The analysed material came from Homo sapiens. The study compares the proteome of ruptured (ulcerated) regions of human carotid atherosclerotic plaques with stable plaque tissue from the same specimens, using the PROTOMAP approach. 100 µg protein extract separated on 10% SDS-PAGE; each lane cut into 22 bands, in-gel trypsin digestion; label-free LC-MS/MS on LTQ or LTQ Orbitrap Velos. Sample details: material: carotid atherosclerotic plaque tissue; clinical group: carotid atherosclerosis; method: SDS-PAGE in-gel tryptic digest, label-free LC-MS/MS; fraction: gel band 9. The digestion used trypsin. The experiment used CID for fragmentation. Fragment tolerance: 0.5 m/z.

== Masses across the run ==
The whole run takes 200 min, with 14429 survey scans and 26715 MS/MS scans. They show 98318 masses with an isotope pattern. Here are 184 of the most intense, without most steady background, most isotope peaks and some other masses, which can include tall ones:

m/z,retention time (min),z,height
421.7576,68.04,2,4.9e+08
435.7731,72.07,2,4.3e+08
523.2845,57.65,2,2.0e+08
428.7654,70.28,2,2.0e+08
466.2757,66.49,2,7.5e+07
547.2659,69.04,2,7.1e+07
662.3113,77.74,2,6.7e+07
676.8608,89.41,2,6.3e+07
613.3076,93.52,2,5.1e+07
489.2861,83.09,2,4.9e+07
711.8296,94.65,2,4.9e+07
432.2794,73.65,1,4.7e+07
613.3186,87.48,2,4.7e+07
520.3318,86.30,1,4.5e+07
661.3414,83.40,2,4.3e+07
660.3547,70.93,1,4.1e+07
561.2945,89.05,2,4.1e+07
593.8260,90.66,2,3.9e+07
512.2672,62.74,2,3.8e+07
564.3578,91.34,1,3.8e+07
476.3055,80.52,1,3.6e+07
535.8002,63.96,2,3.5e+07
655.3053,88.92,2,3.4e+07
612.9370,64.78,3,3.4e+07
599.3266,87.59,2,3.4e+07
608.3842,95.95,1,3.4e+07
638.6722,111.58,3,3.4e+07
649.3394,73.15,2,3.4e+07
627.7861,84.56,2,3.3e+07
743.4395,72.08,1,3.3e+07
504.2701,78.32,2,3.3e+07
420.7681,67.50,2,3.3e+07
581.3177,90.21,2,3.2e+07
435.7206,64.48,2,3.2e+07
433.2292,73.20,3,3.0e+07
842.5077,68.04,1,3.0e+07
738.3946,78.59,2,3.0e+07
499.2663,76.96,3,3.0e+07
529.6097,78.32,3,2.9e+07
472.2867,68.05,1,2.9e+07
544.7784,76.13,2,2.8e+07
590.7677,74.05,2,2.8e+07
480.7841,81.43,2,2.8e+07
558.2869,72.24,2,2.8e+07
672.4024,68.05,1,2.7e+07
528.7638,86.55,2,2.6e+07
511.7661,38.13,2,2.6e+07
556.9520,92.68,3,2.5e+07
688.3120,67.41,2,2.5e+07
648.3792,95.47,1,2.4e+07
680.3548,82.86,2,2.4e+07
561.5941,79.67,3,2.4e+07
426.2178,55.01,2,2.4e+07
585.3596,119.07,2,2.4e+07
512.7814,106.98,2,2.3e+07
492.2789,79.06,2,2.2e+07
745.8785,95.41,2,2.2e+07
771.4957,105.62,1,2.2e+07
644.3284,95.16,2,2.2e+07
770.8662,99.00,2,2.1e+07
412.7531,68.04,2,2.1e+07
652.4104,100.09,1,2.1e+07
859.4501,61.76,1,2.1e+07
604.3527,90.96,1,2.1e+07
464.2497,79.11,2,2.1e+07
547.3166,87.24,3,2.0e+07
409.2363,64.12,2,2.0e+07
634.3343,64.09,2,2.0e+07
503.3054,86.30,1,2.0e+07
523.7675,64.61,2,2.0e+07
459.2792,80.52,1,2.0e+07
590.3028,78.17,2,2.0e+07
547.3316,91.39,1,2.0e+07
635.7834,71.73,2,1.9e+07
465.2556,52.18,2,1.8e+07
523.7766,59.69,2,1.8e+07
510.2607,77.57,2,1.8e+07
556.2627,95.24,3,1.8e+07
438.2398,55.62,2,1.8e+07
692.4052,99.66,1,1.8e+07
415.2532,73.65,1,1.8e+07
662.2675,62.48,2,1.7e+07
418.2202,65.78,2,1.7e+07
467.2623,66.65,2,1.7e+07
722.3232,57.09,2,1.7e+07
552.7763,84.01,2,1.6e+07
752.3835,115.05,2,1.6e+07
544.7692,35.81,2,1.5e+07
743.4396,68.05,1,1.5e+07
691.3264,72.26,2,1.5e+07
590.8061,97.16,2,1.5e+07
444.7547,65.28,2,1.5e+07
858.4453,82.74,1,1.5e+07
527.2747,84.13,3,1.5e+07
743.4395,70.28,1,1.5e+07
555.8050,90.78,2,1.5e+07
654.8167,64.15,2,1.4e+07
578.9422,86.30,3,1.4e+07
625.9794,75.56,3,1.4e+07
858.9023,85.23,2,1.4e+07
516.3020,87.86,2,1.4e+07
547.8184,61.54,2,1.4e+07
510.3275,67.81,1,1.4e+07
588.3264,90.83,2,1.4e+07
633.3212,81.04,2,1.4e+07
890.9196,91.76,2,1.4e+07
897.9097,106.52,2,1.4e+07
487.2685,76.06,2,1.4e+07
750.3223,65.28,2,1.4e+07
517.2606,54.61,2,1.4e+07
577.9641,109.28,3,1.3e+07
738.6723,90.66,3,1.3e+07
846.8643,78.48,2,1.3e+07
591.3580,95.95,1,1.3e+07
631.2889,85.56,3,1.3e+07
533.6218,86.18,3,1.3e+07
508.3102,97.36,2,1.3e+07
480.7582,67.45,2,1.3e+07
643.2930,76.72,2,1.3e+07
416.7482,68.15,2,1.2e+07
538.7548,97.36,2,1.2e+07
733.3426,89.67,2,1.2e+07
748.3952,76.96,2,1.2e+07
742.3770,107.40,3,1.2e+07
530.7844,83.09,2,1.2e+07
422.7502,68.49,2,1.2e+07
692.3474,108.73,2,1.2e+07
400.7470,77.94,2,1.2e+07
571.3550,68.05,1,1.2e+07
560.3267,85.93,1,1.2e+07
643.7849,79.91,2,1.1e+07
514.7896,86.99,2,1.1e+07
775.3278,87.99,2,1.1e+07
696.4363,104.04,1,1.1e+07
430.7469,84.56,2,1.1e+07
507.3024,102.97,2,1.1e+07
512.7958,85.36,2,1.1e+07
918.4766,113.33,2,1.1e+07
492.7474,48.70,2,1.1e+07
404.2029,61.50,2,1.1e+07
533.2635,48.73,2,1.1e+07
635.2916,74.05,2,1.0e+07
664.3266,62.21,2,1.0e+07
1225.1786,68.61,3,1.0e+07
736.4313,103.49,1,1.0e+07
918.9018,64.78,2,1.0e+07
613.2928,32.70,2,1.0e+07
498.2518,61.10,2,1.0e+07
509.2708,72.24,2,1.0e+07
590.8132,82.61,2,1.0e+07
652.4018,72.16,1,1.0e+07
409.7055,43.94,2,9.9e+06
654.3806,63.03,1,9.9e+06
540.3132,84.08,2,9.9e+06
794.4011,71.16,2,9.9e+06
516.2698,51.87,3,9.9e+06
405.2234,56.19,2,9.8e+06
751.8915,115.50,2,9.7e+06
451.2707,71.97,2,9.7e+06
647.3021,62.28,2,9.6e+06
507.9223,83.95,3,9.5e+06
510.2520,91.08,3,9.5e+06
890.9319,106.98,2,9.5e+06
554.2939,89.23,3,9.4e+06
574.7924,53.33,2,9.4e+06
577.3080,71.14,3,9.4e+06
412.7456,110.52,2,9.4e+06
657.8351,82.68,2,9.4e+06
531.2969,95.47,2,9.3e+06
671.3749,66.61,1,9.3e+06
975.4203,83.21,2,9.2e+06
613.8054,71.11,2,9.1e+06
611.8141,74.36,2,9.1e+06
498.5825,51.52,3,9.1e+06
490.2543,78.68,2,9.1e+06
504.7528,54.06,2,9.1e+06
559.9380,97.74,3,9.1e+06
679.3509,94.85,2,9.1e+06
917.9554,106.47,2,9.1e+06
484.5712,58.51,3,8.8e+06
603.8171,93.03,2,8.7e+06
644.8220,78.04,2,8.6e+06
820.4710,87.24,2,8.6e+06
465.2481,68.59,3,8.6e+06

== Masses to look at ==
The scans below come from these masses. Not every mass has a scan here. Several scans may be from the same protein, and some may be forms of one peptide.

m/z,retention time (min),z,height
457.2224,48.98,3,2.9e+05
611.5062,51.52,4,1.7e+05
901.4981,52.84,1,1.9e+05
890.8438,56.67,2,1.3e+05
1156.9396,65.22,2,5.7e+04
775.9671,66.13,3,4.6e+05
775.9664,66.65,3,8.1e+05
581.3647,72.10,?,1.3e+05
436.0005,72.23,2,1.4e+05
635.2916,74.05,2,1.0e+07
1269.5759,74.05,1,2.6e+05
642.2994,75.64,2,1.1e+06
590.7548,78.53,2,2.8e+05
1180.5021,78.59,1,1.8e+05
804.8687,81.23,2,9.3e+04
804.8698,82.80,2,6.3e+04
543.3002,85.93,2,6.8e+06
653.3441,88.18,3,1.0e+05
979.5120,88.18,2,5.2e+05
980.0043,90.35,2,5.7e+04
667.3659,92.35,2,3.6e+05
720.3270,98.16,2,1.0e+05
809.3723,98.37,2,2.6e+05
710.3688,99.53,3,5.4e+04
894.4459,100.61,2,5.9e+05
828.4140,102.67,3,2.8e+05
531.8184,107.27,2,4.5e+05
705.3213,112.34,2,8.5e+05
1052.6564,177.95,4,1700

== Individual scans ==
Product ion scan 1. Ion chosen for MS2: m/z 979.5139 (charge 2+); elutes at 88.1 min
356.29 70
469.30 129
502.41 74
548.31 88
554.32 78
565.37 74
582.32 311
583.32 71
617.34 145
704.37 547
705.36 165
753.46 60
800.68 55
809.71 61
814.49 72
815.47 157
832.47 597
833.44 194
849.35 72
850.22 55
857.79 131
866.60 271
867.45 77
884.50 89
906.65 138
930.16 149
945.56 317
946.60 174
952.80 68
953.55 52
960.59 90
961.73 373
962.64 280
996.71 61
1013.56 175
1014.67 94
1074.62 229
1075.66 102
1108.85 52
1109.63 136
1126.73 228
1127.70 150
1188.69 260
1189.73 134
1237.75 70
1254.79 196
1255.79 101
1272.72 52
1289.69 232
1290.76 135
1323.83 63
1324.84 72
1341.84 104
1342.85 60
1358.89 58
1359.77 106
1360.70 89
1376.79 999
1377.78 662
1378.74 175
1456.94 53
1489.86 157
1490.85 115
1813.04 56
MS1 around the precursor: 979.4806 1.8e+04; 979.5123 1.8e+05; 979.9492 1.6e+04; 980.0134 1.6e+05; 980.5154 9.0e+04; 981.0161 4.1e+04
Ion assignments:
502.41 → y4
617.34 → y5
704.37 → y6
832.47 → y7
945.56 → y8
1074.62 → y9
1188.69 → y10
1289.69 → y11
1376.79 → y12
1489.86 → y13
809.71 → y14 2+
469.30 → b4
582.32 → b5
884.50 → b8
1013.56 → b9
1126.73 → b10
1254.79 → b11
1341.84 → b12
1456.94 → b13
356.29 → y3-H2O
814.49 → y7-H2O
815.47 → y7-NH3
1272.72 → y11-NH3
1359.77 → y12-NH3
800.68 → y14-H2O 2+
565.37 → b5-NH3
753.46 → b7-NH3
1109.63 → b10-NH3
1237.75 → b11-NH3
1323.83 → b12-H2O
1324.84 → b12-NH3
554.32 → a5
866.60 → y15 2+ or b8-H2O
583.32 → b5 13C
705.36 → y6 13C
833.44 → y7 13C
946.60 → y8 13C
1014.67 → b9 13C
1075.66 → y9 13C
1127.70 → b10 13C
1189.73 → y10 13C
1255.79 → b11 13C
1290.76 → y11 13C
1342.85 → b12 13C
1360.70 → y12-NH3 13C
1377.78 → y12 13C
1490.85 → y13 13C
Top hit: IINQISTNEIQSDQNLK
How sure: high, 99%
Alternatives: none found
From: Angiopoietin-related protein 2 (ANGPTL2, Q9UKU9)

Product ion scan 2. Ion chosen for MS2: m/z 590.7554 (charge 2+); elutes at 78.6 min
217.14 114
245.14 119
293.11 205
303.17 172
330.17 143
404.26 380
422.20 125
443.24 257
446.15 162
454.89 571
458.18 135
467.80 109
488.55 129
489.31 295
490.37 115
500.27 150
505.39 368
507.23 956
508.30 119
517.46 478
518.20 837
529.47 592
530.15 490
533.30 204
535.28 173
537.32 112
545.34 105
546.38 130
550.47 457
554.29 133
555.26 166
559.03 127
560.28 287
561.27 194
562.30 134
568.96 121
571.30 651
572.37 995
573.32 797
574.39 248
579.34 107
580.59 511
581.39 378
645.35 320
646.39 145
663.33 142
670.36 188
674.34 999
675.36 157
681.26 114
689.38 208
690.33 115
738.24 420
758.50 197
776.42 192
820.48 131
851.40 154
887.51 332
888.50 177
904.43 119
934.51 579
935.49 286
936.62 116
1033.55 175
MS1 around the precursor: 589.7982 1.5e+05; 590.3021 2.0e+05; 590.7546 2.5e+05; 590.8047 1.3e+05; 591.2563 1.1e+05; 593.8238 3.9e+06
Ion assignments:
507.23 → y4
681.26 → y5
738.24 → y6
851.40 → y7
217.14 → b2
330.17 → b3
443.24 → b4
500.27 → b5
674.34 → b6
904.43 → b8
1033.55 → b9
508.30 → y4 13C
675.36 → b6 13C
Top hit: SELLGC(pam)TEEE
How sure: fairly high, 90%
Alternatives: none found
From: EGF-like repeat and discoidin I-like domain-containing protein 3 (EDIL3, O43854)

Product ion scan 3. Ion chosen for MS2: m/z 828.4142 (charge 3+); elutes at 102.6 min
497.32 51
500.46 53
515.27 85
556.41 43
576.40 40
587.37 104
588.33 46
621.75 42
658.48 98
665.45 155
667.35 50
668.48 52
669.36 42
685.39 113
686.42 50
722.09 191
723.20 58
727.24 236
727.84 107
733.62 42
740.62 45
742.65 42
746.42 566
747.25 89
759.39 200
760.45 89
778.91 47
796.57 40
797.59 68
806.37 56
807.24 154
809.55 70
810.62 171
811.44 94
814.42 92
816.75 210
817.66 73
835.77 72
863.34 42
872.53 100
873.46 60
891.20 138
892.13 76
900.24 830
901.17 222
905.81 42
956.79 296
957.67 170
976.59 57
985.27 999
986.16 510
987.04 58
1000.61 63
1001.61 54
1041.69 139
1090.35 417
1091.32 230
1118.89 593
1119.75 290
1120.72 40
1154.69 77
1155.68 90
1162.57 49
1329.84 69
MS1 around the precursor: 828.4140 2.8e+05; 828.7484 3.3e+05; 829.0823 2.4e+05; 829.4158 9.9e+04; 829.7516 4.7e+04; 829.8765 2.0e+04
Ion assignments:
500.46 → y4
587.37 → y5
658.48 → y6
759.39 → y7
872.53 → y8
1000.61 → y9
1329.84 → y12
665.45 → y12 2+
722.09 → y13 2+
807.24 → y15 2+
900.24 → y17 2+
956.79 → y18 2+
985.27 → y19 2+
1090.35 → y21 2+
727.24 → y21 3+
1118.89 → y22 2+
746.42 → y22 3+
515.27 → b5
685.39 → b7
814.42 → b8
1154.69 → b12
891.20 → y17-H2O 2+
497.32 → b5-H2O
667.35 → b7-H2O
1041.69 → y20 2+ or b11
588.33 → y5 13C
686.42 → b7 13C
760.45 → y7 13C
873.46 → y8 13C
Top hit: C(cam)SGPLGIEGGIISNQQITASSTHR
How sure: high, 99%
Alternatives: none found
From: EGF-like repeat and discoidin I-like domain-containing protein 3 (EDIL3, O43854)

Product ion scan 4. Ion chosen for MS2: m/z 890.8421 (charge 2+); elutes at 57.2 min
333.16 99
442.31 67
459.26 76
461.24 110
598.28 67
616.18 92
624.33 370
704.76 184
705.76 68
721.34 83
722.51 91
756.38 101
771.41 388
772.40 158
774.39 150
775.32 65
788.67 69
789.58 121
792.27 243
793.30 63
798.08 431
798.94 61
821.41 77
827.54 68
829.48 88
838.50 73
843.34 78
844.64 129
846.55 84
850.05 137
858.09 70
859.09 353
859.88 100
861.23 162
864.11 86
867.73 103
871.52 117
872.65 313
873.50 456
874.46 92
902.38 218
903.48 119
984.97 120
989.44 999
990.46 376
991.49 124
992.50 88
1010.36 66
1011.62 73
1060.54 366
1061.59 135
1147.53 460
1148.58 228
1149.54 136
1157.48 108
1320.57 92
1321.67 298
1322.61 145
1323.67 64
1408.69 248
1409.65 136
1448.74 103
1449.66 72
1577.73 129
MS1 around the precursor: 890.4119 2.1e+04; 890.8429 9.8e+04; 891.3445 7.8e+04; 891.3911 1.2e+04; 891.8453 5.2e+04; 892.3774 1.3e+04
Ion assignments:
333.16 → y3
461.24 → y4
624.33 → y5
771.41 → y6
902.38 → y7
989.44 → y8
1060.54 → y9
1147.53 → y10
1321.67 → y11
1408.69 → y12
704.76 → y12 2+
798.08 → y14 2+
721.34 → b7
792.27 → b8
1010.36 → b10
1157.48 → b11
1320.57 → b12
846.55 → y15-H2O 2+
442.31 → b5-H2O
616.18 → b6-H2O
774.39 → b8-H2O
1577.73 → b14 or y14-NH3
772.40 → y6 13C
793.30 → b8 13C
903.48 → y7 13C
990.46 → y8 13C
1061.59 → y9 13C
1148.58 → y10 13C
1322.61 → y11 13C
1409.65 → y12 13C
Top hit: ADGESC(pam)SASMM(ox)YQEGK
How sure: fairly high, 90%
Alternatives: none found
From: Antithrombin-III (SERPINC1, P01008)

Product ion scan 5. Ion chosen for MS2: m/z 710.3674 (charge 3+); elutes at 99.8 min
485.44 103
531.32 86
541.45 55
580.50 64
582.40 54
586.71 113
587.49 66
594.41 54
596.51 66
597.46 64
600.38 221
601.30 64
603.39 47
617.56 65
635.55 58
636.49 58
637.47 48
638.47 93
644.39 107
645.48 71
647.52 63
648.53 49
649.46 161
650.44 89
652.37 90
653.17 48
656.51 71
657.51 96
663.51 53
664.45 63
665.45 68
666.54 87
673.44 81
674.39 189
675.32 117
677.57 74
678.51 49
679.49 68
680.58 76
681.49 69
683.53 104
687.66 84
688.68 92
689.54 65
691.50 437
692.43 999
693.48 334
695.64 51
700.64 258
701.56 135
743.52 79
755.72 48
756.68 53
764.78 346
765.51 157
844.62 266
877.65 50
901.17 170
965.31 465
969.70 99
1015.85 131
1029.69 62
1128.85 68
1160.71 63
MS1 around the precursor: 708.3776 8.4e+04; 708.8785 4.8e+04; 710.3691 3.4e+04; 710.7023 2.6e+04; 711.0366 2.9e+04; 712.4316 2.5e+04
Ion assignments:
531.32 → y4
644.39 → y5
969.70 → y8
485.44 → y8 2+
657.51 → y11 2+
764.78 → y13 2+
844.62 → y14 2+
901.17 → y15 2+
965.31 → y17 2+
1015.85 → y18 2+
1160.71 → b11
683.53 → b7-H2O
673.44 → a7
Top hit: VTGAIC(cam)VN(deam)SKEPEVLLENR
How sure: fairly high, 95%
Alternatives: none found
From: Angiopoietin-related protein 2 (ANGPTL2, Q9UKU9)

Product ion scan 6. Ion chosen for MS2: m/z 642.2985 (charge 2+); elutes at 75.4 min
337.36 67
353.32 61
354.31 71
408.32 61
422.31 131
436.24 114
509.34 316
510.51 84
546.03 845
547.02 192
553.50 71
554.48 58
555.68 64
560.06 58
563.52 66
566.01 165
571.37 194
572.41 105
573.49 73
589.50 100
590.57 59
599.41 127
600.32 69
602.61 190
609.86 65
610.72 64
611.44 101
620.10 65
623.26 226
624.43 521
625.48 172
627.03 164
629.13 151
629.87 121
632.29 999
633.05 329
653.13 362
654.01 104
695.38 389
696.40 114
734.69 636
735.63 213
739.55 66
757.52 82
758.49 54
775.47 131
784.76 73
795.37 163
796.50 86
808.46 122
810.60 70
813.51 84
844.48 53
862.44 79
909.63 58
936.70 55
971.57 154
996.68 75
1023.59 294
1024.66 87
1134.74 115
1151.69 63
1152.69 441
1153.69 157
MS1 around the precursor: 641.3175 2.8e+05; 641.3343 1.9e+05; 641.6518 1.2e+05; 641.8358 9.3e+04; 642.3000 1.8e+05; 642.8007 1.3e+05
Ion assignments:
422.31 → y3
509.34 → y4
695.38 → y5
808.46 → y6
909.63 → y7
996.68 → y8
563.52 → y9 2+
589.50 → b6
775.47 → b7
862.44 → b8
571.37 → b6-H2O
757.52 → b7-H2O
844.48 → b8-H2O
510.51 → y4 13C
696.40 → y5 13C
Top hit: GTESTLWSC(pam)TK
How sure: medium, 75%
Alternatives: none found
From: Macrophage receptor MARCO (MARCO, Q9UEW3), if the peptide is right

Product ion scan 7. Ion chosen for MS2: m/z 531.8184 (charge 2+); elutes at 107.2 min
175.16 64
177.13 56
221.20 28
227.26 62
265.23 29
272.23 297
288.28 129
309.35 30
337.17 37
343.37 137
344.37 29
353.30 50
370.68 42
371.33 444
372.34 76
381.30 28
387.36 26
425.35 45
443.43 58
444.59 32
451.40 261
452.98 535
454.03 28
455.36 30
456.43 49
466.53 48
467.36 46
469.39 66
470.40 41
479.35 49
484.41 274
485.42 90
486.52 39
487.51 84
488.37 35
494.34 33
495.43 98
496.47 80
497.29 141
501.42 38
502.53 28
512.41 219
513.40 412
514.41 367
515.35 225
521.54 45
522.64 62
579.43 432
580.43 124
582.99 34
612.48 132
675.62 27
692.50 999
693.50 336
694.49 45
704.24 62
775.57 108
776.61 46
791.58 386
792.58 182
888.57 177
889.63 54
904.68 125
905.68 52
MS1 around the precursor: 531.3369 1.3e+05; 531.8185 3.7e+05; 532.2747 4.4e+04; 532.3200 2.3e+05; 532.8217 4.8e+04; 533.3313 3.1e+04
Ion assignments:
175.16 → y1
288.28 → y2
451.40 → y3
579.43 → y4
692.50 → y5
791.58 → y6
904.68 → y7
452.98 → y7 2+
272.23 → b3
371.33 → b4
484.41 → b5
612.48 → b6
775.57 → b7
888.57 → b8
353.30 → b4-H2O
343.37 → a4
456.43 → a5
372.34 → b4 13C
485.42 → b5 13C
580.43 → y4 13C
693.50 → y5 13C
776.61 → b7 13C
792.58 → y6 13C
889.63 → b8 13C
905.68 → y7 13C
Top hit: SALVLQYLR
How sure: high, 99%
Alternatives: none found
From: Coagulation factor IX (F9, P00740)

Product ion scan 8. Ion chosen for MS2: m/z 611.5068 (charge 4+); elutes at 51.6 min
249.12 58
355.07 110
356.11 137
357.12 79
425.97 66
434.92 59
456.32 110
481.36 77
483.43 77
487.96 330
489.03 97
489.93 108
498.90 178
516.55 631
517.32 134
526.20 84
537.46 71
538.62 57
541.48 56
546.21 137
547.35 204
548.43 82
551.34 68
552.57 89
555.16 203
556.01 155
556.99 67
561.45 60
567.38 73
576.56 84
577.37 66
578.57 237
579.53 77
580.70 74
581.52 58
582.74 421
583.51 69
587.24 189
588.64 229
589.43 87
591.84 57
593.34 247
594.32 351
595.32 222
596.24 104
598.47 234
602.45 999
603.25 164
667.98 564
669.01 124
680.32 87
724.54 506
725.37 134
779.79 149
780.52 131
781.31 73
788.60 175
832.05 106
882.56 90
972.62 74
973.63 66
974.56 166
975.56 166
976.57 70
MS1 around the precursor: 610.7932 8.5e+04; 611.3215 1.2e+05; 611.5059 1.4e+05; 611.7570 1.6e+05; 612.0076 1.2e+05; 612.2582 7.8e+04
Ion assignments:
667.98 → y11 2+
724.54 → y12 2+
788.60 → y13 2+
526.20 → y13 3+
832.05 → y14 2+
882.56 → y15 2+
551.34 → b5
680.32 → b6
434.92 → b8 2+
498.90 → b9 2+
561.45 → y10-H3PO4 2+
546.21 → b10-H2O 2+
555.16 → y14 3+ or b10 2+
587.24 → precursor-H3PO4 4+
Top hit: GKDSYETSQLDDQSAETHS(ph)HK
How sure: medium, 65%
Alternatives: GKDSYETSQLDDQS(ph)AETHSHK (very low, 25%)
From: Osteopontin (SPP1, P10451)

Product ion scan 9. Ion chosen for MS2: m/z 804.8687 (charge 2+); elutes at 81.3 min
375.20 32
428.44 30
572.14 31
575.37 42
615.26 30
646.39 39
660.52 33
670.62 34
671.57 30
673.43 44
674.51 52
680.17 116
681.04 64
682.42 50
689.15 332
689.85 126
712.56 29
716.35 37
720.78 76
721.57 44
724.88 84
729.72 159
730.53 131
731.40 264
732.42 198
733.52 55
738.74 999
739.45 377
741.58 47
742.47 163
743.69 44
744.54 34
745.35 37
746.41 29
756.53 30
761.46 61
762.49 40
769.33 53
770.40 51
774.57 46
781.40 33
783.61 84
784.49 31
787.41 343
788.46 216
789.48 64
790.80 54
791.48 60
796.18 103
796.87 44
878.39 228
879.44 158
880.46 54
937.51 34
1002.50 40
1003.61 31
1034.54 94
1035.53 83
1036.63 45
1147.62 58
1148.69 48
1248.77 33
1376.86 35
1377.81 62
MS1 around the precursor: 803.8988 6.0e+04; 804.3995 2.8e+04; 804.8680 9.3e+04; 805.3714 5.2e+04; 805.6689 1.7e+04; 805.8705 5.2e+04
Ion assignments:
781.40 → y7
878.39 → y8
1034.54 → y9
1147.62 → y10
575.37 → b5
731.40 → b6
1002.50 → b8
689.15 → b12 2+
738.74 → b13 2+
796.18 → precursor-H2O 2+
879.44 → y8 13C
1003.61 → b8 13C
1148.69 → y10 13C
Top hit: GQEFLRPC(pam)GSTEVD
How sure: fairly high, 85%
Alternatives: none found
From: Prolyl 4-hydroxylase subunit alpha-2 (P4HA2, O15460)

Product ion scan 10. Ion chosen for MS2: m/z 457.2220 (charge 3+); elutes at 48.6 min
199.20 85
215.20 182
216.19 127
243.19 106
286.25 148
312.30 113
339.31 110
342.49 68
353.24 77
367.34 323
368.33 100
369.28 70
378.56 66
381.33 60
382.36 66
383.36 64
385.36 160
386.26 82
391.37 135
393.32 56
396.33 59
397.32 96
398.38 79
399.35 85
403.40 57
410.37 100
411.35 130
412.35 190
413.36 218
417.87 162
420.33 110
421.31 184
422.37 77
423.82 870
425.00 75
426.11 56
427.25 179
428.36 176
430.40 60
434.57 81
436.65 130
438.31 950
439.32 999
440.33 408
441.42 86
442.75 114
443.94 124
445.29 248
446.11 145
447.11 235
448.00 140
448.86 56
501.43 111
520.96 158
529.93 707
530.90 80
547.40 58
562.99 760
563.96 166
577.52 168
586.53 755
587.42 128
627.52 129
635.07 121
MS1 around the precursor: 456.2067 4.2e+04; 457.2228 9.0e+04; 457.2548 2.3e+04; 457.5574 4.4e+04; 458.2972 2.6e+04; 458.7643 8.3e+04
Ion assignments: nothing assigned
Top hit: unassigned

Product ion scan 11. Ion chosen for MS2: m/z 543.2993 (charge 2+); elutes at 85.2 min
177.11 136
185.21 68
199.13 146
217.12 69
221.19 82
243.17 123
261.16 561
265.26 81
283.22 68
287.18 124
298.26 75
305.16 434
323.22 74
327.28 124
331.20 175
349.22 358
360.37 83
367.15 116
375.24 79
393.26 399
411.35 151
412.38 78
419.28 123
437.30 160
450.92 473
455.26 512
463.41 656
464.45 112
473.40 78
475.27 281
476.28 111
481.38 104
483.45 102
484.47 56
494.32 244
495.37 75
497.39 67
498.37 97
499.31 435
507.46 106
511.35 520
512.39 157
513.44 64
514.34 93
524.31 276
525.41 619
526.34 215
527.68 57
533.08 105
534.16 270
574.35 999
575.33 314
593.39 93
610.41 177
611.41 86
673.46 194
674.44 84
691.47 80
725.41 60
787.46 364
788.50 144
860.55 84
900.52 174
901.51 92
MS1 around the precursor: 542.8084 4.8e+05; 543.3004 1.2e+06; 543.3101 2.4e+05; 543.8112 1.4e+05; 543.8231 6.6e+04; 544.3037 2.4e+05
Ion assignments:
360.37 → y3
475.27 → y4
574.35 → y5
673.46 → y6
185.21 → b2
298.26 → b3
494.32 → b5-H2O
593.39 → b6-H2O
476.28 → y4 13C
575.33 → y5 13C
674.44 → y6 13C
Top hit: ALLN(deam)VVDNAR
How sure: low, 45%
Alternatives: ALLNVVDNAR at M+1 (low, 45%)
From: 5'-3' exonuclease PLD3 (PLD3, Q8IV08)

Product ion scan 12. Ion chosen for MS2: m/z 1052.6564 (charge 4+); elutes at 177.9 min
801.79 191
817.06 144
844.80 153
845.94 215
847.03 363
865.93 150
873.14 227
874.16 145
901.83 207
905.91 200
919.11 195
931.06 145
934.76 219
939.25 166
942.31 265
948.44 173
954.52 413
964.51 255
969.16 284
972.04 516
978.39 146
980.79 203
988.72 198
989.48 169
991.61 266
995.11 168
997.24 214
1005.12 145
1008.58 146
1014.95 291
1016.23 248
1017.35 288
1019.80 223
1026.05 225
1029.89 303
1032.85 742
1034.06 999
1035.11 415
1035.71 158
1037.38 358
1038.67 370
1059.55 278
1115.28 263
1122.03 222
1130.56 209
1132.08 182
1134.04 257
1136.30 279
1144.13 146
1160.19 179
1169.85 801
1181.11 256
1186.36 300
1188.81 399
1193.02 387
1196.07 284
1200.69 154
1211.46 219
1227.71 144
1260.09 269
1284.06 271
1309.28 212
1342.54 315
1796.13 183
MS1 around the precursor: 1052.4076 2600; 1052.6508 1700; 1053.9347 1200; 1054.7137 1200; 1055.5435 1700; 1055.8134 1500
Ion assignments:
942.31 → y7
1034.06 → y16 2+
1186.36 → y19 2+
991.61 → b18 2+
1193.02 → b21 2+
Top hit: QYVDGDQC(cam)ESNPC(cam)LNGGSC(cam)KDDINSYEC(cam)WC(cam)PFGFE
How sure: very low, 30%
Alternatives: none found
From: Coagulation factor IX (F9, P00740), if the peptide is right

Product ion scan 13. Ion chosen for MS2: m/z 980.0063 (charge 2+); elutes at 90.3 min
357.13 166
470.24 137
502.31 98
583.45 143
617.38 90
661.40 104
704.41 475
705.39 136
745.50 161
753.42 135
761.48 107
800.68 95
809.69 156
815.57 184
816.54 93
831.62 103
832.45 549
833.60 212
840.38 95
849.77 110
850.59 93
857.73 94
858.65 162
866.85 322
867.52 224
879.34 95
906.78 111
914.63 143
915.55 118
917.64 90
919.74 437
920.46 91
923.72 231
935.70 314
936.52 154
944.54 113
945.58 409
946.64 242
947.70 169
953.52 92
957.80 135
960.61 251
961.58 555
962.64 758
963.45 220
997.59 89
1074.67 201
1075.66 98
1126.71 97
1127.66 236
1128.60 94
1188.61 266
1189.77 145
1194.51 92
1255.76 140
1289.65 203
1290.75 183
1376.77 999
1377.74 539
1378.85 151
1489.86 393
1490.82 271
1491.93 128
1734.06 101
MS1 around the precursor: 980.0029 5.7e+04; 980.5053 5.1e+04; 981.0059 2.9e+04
Relative to scan 1, this peptide measures about 0.98 Da heavier. The peaks in common include that scan's y7, y8, y9, y10, y11, y12, y13 and y14 2+.
Ion assignments:
502.31 → y4
617.38 → y5
704.41 → y6
832.45 → y7
945.58 → y8
1074.67 → y9
1188.61 → y10
1289.65 → y11
1376.77 → y12
1489.86 → y13
745.50 → y13 2+
809.69 → y14 2+
866.85 → y15 2+
923.72 → y16 2+
470.24 → b4
583.45 → b5
1127.66 → b10
1255.76 → b11
914.63 → y16-H2O 2+
753.42 → b7-H2O
867.52 → b8-H2O
997.59 → b9-NH3
705.39 → y6 13C
833.60 → y7 13C
946.64 → y8 13C
1075.66 → y9 13C
1128.60 → b10 13C
1189.77 → y10 13C
1290.75 → y11 13C
1377.74 → y12 13C
1490.82 → y13 13C
Top hit: IIN(deam)QISTNEIQSDQNLK
How sure: medium, 75%
Alternatives: IINQ(deam)ISTNEIQSDQNLK (very low, 20%)
From: Angiopoietin-related protein 2 (ANGPTL2, Q9UKU9)

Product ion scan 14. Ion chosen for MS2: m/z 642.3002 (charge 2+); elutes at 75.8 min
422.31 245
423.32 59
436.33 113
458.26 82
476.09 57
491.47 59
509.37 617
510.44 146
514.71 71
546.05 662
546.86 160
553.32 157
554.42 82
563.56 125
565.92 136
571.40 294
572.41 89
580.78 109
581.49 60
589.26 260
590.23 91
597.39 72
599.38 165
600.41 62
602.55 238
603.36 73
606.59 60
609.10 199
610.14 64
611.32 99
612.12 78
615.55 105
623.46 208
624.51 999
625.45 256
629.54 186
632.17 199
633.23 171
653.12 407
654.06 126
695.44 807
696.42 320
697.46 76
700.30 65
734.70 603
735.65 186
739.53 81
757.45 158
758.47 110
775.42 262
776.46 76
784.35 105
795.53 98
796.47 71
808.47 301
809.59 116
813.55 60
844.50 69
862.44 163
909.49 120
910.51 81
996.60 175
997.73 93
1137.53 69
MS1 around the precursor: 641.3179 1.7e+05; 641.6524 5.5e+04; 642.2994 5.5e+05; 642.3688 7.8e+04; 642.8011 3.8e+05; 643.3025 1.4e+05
Ion assignments:
422.31 → y3
509.37 → y4
695.44 → y5
808.47 → y6
909.49 → y7
996.60 → y8
563.56 → y9 2+
589.26 → b6
775.42 → b7
862.44 → b8
1137.53 → b10
458.26 → b5-H2O
571.40 → b6-H2O
757.45 → b7-H2O
844.50 → b8-H2O
423.32 → y3 13C
510.44 → y4 13C
572.41 → b6-H2O 13C
590.23 → b6 13C
696.42 → y5 13C
776.46 → b7 13C
809.59 → y6 13C
910.51 → y7 13C
997.73 → y8 13C
Top hit: GTESTLWSC(pam)TK
How sure: medium, 75%
Alternatives: none found
From: Macrophage receptor MARCO (MARCO, Q9UEW3), if the peptide is right

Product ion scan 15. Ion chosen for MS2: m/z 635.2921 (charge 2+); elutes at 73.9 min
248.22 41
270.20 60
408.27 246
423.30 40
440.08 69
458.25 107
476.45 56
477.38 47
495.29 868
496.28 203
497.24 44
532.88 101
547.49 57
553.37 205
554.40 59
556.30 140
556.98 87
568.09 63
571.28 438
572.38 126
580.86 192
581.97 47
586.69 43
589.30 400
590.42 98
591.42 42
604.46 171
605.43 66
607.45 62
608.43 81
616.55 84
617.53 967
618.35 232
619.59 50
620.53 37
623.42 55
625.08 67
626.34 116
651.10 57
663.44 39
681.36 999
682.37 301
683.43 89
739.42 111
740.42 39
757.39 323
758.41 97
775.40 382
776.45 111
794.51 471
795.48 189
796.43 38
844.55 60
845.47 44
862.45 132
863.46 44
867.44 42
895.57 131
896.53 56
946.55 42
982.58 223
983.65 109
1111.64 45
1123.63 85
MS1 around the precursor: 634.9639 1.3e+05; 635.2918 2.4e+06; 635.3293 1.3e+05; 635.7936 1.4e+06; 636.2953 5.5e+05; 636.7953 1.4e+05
Ion assignments:
248.22 → y2
408.27 → y3
495.29 → y4
681.36 → y5
794.51 → y6
895.57 → y7
982.58 → y8
1111.64 → y9
556.30 → y9 2+
589.30 → b6
775.40 → b7
862.45 → b8
1123.63 → b10
663.44 → y5-H2O
270.20 → b3-H2O
458.25 → b5-H2O
571.28 → b6-H2O
757.39 → b7-H2O
844.55 → b8-H2O
626.34 → precursor-H2O 2+
496.28 → y4 13C
572.38 → b6-H2O 13C
590.42 → b6 13C
682.37 → y5 13C
758.41 → b7-H2O 13C
795.48 → y6 13C
863.46 → b8 13C
896.53 → y7 13C
983.65 → y8 13C
Top hit: GTESTLWSC(cam)TK
How sure: high, 99%
Alternatives: none found
From: Macrophage receptor MARCO (MARCO, Q9UEW3)

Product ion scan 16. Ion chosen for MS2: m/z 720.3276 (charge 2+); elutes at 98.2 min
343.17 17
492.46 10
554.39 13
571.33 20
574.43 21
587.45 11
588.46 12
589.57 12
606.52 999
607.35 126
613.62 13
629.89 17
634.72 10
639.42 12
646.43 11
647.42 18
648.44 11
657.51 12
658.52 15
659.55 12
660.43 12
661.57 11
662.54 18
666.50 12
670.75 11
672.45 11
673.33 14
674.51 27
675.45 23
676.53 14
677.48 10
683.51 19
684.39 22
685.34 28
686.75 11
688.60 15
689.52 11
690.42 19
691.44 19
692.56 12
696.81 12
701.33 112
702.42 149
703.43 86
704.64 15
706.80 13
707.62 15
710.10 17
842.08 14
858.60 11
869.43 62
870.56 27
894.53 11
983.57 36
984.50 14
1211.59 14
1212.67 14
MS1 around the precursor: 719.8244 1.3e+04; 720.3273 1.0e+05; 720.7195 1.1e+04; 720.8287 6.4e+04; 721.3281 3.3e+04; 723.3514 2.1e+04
Ion assignments: nothing assigned
Top hit: not identified

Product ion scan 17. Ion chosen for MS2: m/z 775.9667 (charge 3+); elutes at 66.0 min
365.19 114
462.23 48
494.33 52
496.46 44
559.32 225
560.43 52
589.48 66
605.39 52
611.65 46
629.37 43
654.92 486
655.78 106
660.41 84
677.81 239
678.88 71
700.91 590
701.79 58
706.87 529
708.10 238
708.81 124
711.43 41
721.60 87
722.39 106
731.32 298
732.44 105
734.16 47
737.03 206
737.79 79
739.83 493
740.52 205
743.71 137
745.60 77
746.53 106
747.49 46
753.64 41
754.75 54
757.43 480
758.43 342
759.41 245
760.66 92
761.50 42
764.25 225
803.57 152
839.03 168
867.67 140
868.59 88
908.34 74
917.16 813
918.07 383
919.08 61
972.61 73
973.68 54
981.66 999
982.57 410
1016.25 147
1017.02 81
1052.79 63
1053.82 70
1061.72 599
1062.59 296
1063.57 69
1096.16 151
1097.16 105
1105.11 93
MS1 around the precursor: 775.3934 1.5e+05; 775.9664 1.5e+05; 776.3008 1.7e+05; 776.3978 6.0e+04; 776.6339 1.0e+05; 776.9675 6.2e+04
Ion assignments: nothing assigned
Top hit: unknown

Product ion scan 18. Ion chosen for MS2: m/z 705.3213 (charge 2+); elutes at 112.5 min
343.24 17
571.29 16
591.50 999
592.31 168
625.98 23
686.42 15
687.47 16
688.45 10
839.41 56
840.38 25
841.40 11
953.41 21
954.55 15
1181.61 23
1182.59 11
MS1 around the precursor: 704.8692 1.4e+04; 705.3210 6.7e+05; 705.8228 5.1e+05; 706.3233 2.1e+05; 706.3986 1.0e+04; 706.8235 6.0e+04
Ion assignments:
839.41 → y6
953.41 → y7
1181.61 → y9
591.50 → y9 2+
571.29 → b5
840.38 → y6 13C
954.55 → y7 13C
1182.59 → y9 13C
Top hit: DIPMNPMC(cam)IYR
How sure: fairly high, 90%
Alternatives: none found
From: Antithrombin-III (SERPINC1, P01008)

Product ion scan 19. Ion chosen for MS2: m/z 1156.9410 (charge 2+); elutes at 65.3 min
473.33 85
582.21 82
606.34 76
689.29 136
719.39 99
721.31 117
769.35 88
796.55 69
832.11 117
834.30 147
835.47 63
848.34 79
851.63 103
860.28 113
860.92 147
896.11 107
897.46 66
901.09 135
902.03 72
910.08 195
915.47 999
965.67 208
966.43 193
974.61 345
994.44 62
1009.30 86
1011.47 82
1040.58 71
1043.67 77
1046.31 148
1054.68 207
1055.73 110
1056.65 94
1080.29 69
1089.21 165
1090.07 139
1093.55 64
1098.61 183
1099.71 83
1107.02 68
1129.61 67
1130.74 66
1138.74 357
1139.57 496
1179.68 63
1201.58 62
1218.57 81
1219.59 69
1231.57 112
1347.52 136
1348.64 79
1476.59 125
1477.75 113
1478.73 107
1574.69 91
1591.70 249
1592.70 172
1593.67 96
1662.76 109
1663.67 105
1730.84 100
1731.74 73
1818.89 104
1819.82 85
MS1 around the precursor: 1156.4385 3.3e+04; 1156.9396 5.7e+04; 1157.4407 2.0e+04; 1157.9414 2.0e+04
Ion assignments:
721.31 → y7
1231.57 → y11
1730.84 → y15
582.21 → b5
719.39 → b6
834.30 → b7
994.44 → b8
1218.57 → b10
1347.52 → b11
1476.59 → b12
1591.70 → b13
796.55 → b13 2+
1662.76 → b14
832.11 → b14 2+
1818.89 → b16
910.08 → b16 2+
974.61 → b17 2+
1054.68 → b18 2+
1201.58 → b10-NH3
1574.69 → b13-NH3
965.67 → y9 or b17-H2O 2+
835.47 → b7 13C
1219.59 → b10 13C
1348.64 → b11 13C
1477.75 → b12 13C
1592.70 → b13 13C
1663.67 → b14 13C
1731.74 → y15 13C
1819.82 → b16 13C
Top hit: NSWGHHDC(cam)SHEEDAGVEC(cam)SV at M+1
How sure: high, 99%
Alternatives: none found
From: Macrophage receptor MARCO (MARCO, Q9UEW3)

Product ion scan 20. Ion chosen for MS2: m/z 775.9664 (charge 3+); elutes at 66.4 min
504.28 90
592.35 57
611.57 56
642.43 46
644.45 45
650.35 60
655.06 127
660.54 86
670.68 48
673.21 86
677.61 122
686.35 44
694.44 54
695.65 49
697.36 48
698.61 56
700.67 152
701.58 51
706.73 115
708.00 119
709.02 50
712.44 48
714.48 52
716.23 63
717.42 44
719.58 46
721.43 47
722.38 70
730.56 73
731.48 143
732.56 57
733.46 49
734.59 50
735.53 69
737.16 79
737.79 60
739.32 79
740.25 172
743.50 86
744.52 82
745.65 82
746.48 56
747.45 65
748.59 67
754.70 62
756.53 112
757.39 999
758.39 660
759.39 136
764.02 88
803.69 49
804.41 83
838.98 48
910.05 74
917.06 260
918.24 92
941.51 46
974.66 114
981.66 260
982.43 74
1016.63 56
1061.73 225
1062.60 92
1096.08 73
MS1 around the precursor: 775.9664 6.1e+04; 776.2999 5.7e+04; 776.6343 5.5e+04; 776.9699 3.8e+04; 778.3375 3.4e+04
Ion assignments: nothing assigned
Top hit: no peptide assigned

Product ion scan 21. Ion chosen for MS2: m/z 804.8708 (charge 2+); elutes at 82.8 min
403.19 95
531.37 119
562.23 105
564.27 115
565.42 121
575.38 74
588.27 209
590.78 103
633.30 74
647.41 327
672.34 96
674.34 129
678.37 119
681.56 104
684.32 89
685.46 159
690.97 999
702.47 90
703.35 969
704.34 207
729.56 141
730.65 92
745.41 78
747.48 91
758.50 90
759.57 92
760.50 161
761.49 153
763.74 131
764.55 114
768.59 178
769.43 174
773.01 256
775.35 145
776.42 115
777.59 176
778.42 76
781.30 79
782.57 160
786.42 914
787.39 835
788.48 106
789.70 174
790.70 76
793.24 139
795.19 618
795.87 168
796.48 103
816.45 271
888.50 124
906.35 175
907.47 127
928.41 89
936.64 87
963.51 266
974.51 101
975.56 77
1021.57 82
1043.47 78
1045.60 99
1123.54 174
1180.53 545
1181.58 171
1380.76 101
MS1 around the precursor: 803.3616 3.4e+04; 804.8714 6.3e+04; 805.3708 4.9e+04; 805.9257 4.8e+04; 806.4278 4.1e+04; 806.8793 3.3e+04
Ion assignments:
403.19 → y3
531.37 → y4
588.27 → y5
703.35 → y6
816.45 → y7
963.51 → y8
1123.54 → y9
562.23 → y9 2+
1180.53 → y10
590.78 → y10 2+
647.41 → y11 2+
1380.76 → y12
690.97 → y12 2+
793.24 → b7
906.35 → b8
1021.57 → b9
775.35 → b7-H2O
888.50 → b8-H2O
795.87 → precursor-H2O 2+
704.34 → y6 13C
907.47 → b8 13C
1181.58 → y10 13C
Top hit: EVSLGC(cam)M(ox)LN(deam)GQEVR
How sure: high, 99%
Alternatives: none found
From: Beta-2-syntrophin (SNTB2, Q13425)

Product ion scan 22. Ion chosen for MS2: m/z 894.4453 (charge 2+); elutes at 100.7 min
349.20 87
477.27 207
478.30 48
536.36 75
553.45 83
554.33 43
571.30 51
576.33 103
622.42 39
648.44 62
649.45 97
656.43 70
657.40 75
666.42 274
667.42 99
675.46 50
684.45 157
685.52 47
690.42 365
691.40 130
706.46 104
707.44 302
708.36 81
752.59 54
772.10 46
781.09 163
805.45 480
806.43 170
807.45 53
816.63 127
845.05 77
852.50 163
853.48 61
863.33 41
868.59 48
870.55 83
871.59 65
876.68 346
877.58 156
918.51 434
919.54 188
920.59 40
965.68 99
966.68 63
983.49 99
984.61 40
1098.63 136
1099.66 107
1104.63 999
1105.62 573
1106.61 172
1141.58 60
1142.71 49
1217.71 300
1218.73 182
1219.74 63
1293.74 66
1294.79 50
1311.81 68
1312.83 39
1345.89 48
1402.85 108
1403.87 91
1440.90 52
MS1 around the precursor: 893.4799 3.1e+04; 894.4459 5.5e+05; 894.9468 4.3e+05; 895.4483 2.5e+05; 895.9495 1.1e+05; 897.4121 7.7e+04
Ion assignments:
349.20 → y2
477.27 → y3
576.33 → y4
690.42 → y5
805.45 → y6
918.51 → y7
1104.63 → y8
1217.71 → y9
1345.89 → y10
1402.85 → y11
752.59 → y12 2+
781.09 → y13 2+
816.63 → y14 2+
845.05 → y15 2+
571.30 → b7
684.45 → b8
870.55 → b9
983.49 → b10
1098.63 → b11
1311.81 → b13
553.45 → b7-H2O
666.42 → b8-H2O
852.50 → b9-H2O
965.68 → b10-H2O
1293.74 → b13-H2O
656.43 → a8
478.30 → y3 13C
685.52 → b8 13C
691.40 → y5 13C
806.43 → y6 13C
919.54 → y7 13C
984.61 → b10 13C
1099.66 → b11 13C
1105.62 → y8 13C
1218.73 → y9 13C
1312.83 → b13 13C
1403.87 → y11 13C
Top hit: VGAGTGQIWLDNVQC(pam)R
How sure: medium, 75%
Alternatives: none found
From: Macrophage receptor MARCO (MARCO, Q9UEW3), if the peptide is right

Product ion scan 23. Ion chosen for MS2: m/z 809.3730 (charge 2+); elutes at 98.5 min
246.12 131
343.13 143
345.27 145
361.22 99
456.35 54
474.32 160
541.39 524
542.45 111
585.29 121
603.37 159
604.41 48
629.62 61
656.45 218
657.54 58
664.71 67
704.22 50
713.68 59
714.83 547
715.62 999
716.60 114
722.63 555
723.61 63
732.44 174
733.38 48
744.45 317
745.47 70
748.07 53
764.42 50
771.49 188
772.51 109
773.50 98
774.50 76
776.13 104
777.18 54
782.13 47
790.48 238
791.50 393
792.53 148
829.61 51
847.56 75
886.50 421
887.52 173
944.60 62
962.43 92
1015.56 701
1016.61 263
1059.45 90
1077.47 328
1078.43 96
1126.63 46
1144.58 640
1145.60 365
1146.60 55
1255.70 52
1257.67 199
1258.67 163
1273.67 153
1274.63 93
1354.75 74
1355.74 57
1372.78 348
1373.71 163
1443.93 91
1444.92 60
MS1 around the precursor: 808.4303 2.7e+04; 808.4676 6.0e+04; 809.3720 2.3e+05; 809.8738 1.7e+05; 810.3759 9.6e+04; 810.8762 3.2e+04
Ion assignments:
246.12 → y2
345.27 → y3
541.39 → y5
656.45 → y6
771.49 → y7
886.50 → y8
1015.56 → y9
1144.58 → y10
1257.67 → y11
629.62 → y11 2+
722.63 → y12 2+
361.22 → b3
474.32 → b4
603.37 → b5
732.44 → b6
847.56 → b7
962.43 → b8
1077.47 → b9
1273.67 → b11
1372.78 → b12
1126.63 → y10-H2O
343.13 → b3-H2O
456.35 → b4-H2O
585.29 → b5-H2O
1059.45 → b9-H2O
1255.70 → b11-H2O
1354.75 → b12-H2O
542.45 → y5 13C
604.41 → b5 13C
657.54 → y6 13C
733.38 → b6 13C
772.51 → y7 13C
887.52 → y8 13C
1016.61 → y9 13C
1078.43 → b9 13C
1145.60 → y10 13C
1258.67 → y11 13C
1274.63 → b11 13C
1355.74 → b12-H2O 13C
1373.71 → b12 13C
Top hit: SSWLEEDDDPVVAR
How sure: high, 99%
Alternatives: none found
From: Prolyl 4-hydroxylase subunit alpha-2 (P4HA2, O15460)

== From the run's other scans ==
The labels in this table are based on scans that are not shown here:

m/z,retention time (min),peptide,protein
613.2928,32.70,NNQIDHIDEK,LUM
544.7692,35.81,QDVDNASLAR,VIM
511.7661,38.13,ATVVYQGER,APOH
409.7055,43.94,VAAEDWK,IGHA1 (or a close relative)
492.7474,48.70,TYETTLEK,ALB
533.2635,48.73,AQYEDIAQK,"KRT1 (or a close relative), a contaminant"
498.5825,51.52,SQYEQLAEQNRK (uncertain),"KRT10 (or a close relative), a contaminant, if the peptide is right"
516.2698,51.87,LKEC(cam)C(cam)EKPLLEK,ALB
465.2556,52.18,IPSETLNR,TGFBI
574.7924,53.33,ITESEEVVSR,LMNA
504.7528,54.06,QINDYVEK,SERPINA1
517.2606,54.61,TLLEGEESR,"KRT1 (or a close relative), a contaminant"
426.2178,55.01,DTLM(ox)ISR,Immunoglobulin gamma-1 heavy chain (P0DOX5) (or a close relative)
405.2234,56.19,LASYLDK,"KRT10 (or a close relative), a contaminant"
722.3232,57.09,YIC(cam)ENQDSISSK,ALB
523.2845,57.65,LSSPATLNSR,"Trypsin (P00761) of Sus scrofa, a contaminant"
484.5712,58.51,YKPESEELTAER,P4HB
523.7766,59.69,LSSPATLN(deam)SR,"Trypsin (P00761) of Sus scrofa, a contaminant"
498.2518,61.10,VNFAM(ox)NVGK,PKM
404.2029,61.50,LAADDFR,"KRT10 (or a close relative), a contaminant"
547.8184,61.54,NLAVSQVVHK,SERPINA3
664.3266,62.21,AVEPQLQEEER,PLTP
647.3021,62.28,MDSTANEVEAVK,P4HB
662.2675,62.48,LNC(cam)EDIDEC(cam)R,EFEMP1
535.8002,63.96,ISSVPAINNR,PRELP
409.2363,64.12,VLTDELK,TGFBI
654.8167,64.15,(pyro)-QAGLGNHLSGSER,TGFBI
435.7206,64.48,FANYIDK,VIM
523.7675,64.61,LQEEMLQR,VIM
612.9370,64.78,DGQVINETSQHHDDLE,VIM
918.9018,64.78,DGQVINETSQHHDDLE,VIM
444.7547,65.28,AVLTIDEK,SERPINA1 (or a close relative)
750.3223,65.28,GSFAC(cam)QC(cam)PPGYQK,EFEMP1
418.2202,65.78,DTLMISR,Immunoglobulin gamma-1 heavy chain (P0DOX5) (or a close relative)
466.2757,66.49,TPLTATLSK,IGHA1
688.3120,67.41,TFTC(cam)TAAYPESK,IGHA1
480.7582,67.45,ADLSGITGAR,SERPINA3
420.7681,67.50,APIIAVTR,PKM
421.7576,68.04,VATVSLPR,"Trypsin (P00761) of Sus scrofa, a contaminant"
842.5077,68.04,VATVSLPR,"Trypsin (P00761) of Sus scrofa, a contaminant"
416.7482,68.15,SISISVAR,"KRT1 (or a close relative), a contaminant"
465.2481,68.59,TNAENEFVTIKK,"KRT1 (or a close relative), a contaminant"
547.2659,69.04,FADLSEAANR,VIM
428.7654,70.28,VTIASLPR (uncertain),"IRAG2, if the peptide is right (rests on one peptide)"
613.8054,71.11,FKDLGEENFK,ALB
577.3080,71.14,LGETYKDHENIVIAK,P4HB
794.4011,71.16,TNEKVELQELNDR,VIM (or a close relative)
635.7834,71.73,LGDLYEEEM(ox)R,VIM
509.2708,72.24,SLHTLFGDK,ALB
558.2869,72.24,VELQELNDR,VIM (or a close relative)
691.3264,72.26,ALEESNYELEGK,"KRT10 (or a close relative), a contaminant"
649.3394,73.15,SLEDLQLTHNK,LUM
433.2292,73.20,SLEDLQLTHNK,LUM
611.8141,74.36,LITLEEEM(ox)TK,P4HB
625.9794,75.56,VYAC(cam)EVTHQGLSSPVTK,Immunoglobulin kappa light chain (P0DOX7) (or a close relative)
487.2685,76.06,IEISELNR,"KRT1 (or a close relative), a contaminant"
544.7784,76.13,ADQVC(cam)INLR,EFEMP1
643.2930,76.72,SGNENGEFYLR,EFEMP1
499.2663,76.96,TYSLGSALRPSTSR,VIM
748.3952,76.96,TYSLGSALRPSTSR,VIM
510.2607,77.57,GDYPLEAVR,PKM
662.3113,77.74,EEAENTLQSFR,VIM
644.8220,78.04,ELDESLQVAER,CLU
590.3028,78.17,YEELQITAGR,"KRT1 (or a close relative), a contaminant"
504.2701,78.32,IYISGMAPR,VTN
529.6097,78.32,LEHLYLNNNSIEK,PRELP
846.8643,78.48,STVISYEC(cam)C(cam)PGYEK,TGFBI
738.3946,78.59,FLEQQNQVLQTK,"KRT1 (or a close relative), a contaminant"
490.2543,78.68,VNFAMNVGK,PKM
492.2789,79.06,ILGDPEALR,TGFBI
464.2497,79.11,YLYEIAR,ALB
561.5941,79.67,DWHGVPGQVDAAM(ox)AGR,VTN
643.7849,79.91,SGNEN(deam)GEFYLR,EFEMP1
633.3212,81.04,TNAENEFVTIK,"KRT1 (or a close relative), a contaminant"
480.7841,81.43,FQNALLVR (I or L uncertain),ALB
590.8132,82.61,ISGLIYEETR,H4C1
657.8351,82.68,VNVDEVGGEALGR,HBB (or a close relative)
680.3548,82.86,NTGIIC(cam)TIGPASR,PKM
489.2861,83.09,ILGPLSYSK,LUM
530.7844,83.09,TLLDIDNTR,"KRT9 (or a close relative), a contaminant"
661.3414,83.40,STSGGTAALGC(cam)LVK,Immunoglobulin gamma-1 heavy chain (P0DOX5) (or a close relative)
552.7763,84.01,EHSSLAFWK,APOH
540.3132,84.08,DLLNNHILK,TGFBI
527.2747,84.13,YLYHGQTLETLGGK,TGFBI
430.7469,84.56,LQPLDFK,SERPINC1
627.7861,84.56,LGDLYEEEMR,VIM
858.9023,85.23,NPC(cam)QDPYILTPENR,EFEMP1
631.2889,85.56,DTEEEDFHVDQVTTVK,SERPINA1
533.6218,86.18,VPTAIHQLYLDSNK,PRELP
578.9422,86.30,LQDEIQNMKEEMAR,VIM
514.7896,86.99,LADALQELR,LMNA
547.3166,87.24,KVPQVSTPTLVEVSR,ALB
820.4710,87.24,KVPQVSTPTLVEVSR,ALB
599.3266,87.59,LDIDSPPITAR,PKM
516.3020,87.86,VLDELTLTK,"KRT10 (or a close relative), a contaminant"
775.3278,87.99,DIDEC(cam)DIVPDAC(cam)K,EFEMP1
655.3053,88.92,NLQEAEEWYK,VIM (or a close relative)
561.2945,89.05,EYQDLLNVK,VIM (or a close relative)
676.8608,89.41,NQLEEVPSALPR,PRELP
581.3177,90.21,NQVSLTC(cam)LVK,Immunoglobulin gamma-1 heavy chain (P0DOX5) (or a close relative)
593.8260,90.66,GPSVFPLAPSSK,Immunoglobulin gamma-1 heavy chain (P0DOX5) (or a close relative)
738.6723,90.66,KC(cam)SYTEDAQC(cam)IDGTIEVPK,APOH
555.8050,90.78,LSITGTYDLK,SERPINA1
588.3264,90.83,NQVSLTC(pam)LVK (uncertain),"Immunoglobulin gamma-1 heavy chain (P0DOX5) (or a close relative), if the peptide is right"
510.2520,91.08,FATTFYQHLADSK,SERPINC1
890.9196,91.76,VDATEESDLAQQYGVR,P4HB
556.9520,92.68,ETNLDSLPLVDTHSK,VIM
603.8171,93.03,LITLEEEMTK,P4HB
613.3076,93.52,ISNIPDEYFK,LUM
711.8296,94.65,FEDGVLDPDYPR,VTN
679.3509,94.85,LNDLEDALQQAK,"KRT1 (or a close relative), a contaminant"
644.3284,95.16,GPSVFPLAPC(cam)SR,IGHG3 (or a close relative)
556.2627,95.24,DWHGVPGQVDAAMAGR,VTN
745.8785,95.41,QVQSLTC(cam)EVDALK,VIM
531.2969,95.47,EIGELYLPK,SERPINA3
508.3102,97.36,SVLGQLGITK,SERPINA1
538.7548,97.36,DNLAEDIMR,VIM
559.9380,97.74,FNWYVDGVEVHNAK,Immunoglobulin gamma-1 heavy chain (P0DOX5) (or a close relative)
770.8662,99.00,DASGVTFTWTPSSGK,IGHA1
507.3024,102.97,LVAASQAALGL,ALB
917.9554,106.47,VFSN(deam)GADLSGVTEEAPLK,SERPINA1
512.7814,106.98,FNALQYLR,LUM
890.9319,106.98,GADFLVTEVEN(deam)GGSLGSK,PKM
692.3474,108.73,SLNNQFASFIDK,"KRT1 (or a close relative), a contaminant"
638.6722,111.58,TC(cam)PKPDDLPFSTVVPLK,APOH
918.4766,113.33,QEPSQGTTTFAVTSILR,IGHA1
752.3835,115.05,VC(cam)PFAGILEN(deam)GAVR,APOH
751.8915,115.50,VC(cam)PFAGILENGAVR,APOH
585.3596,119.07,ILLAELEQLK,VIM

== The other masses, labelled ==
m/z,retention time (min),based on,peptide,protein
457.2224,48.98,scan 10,not assigned,-
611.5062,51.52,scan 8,GKDSYETSQLDDQSAETHS(ph)HK (site uncertain),SPP1
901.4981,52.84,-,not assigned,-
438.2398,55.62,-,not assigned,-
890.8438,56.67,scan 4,ADGESC(pam)SASMM(ox)YQEGK,SERPINC1
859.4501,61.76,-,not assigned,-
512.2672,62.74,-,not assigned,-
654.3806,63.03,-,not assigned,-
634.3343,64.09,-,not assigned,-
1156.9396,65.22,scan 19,NSWGHHDC(cam)SHEEDAGVEC(cam)SV at M+1,MARCO
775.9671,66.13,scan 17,not assigned,-
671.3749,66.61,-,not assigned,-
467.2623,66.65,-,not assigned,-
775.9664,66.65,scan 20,not assigned,-
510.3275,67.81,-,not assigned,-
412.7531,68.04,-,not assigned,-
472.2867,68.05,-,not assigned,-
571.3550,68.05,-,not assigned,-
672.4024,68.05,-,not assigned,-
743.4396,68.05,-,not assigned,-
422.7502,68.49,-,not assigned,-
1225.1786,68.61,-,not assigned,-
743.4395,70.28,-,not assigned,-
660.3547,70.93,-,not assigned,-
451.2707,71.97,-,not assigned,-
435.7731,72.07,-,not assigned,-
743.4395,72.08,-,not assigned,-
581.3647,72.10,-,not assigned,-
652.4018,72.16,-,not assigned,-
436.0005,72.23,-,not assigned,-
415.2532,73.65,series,"probably an ethoxylated polymer, in a series with steps of C2H4O",-
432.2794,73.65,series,"probably an ethoxylated polymer, in a series with steps of C2H4O",-
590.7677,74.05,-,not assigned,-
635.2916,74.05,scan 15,GTESTLWSC(cam)TK,MARCO
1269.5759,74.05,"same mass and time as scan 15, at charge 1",GTESTLWSC(cam)TK,MARCO
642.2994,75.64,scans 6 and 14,GTESTLWSC(pam)TK (uncertain),"MARCO, if the peptide is right"
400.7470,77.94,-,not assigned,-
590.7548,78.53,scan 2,SELLGC(pam)TEEE,EDIL3
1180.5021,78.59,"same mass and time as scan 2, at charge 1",SELLGC(pam)TEEE,EDIL3
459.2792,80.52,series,"probably an ethoxylated polymer, in a series with steps of C2H4O",-
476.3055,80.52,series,"probably an ethoxylated polymer, in a series with steps of C2H4O",-
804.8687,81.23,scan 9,GQEFLRPC(pam)GSTEVD,P4HA2
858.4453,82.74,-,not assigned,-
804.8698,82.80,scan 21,EVSLGC(cam)M(ox)LN(deam)GQEVR,SNTB2
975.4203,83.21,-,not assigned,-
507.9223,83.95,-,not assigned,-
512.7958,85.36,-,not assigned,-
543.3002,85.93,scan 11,ALLN(deam)VVDNAR (uncertain),PLD3
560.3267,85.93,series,"probably an ethoxylated polymer, in a series with steps of C2H4O",-
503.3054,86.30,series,"probably an ethoxylated polymer, in a series with steps of C2H4O",-
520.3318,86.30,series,"probably an ethoxylated polymer, in a series with steps of C2H4O",-
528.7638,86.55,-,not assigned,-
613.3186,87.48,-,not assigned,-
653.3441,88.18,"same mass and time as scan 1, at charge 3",IINQISTNEIQSDQNLK,ANGPTL2
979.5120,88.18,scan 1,IINQISTNEIQSDQNLK,ANGPTL2
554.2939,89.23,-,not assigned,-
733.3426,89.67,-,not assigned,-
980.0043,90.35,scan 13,IIN(deam)QISTNEIQSDQNLK (site uncertain),ANGPTL2
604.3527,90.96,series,"probably an ethoxylated polymer, in a series with steps of C2H4O",-
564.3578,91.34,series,"probably an ethoxylated polymer, in a series with steps of C2H4O",-
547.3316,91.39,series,"probably an ethoxylated polymer, in a series with steps of C2H4O",-
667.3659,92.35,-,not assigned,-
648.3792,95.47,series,"probably an ethoxylated polymer, in a series with steps of C2H4O",-
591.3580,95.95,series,"probably an ethoxylated polymer, in a series with steps of C2H4O",-
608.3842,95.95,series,"probably an ethoxylated polymer, in a series with steps of C2H4O",-
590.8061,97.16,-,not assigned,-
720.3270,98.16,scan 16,not assigned,-
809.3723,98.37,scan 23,SSWLEEDDDPVVAR,P4HA2
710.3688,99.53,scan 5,VTGAIC(cam)VN(deam)SKEPEVLLENR,ANGPTL2
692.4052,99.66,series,"probably an ethoxylated polymer, in a series with steps of C2H4O",-
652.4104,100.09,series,"probably an ethoxylated polymer, in a series with steps of C2H4O",-
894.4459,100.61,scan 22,VGAGTGQIWLDNVQC(pam)R (uncertain),"MARCO, if the peptide is right"
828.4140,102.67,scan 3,C(cam)SGPLGIEGGIISNQQITASSTHR,EDIL3
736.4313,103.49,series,"probably an ethoxylated polymer, in a series with steps of C2H4O",-
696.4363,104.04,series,"probably an ethoxylated polymer, in a series with steps of C2H4O",-
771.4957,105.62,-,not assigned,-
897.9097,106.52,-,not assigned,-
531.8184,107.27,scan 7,SALVLQYLR,F9
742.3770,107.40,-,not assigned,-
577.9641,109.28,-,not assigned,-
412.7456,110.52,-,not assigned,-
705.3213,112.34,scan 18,DIPMNPMC(cam)IYR,SERPINC1
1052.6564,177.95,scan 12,QYVDGDQC(cam)ESNPC(cam)LNGGSC(cam)KDDINSYEC(cam)WC(cam)PFGFE (only a guess),"F9, if the peptide is right"

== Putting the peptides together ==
- Scans 1, 5 and 13: 2 peptides of Angiopoietin-related protein 2 (ANGPTL2, Q9UKU9). These scans cover residues 65-83 and 233-249 of its 493 residues.
- Scans 2 and 3: 2 peptides of EGF-like repeat and discoidin I-like domain-containing protein 3 (EDIL3, O43854). These scans cover residues 158-181 and 471-480 of its 480 residues.
- Scans 4 and 18: 2 peptides of Antithrombin-III (SERPINC1, P01008). These scans cover residues 46-56 and 274-289 of its 464 residues.
- Scans 9 and 23: 2 peptides of Prolyl 4-hydroxylase subunit alpha-2 (P4HA2, O15460). These scans cover residues 384-397 and 522-535 of its 535 residues.
- Scans 15 and 19: 2 peptides of Macrophage receptor MARCO (MARCO, Q9UEW3). These scans cover residues 490-520 of its 520 residues. Scans 6, 14 and 22 may belong here too.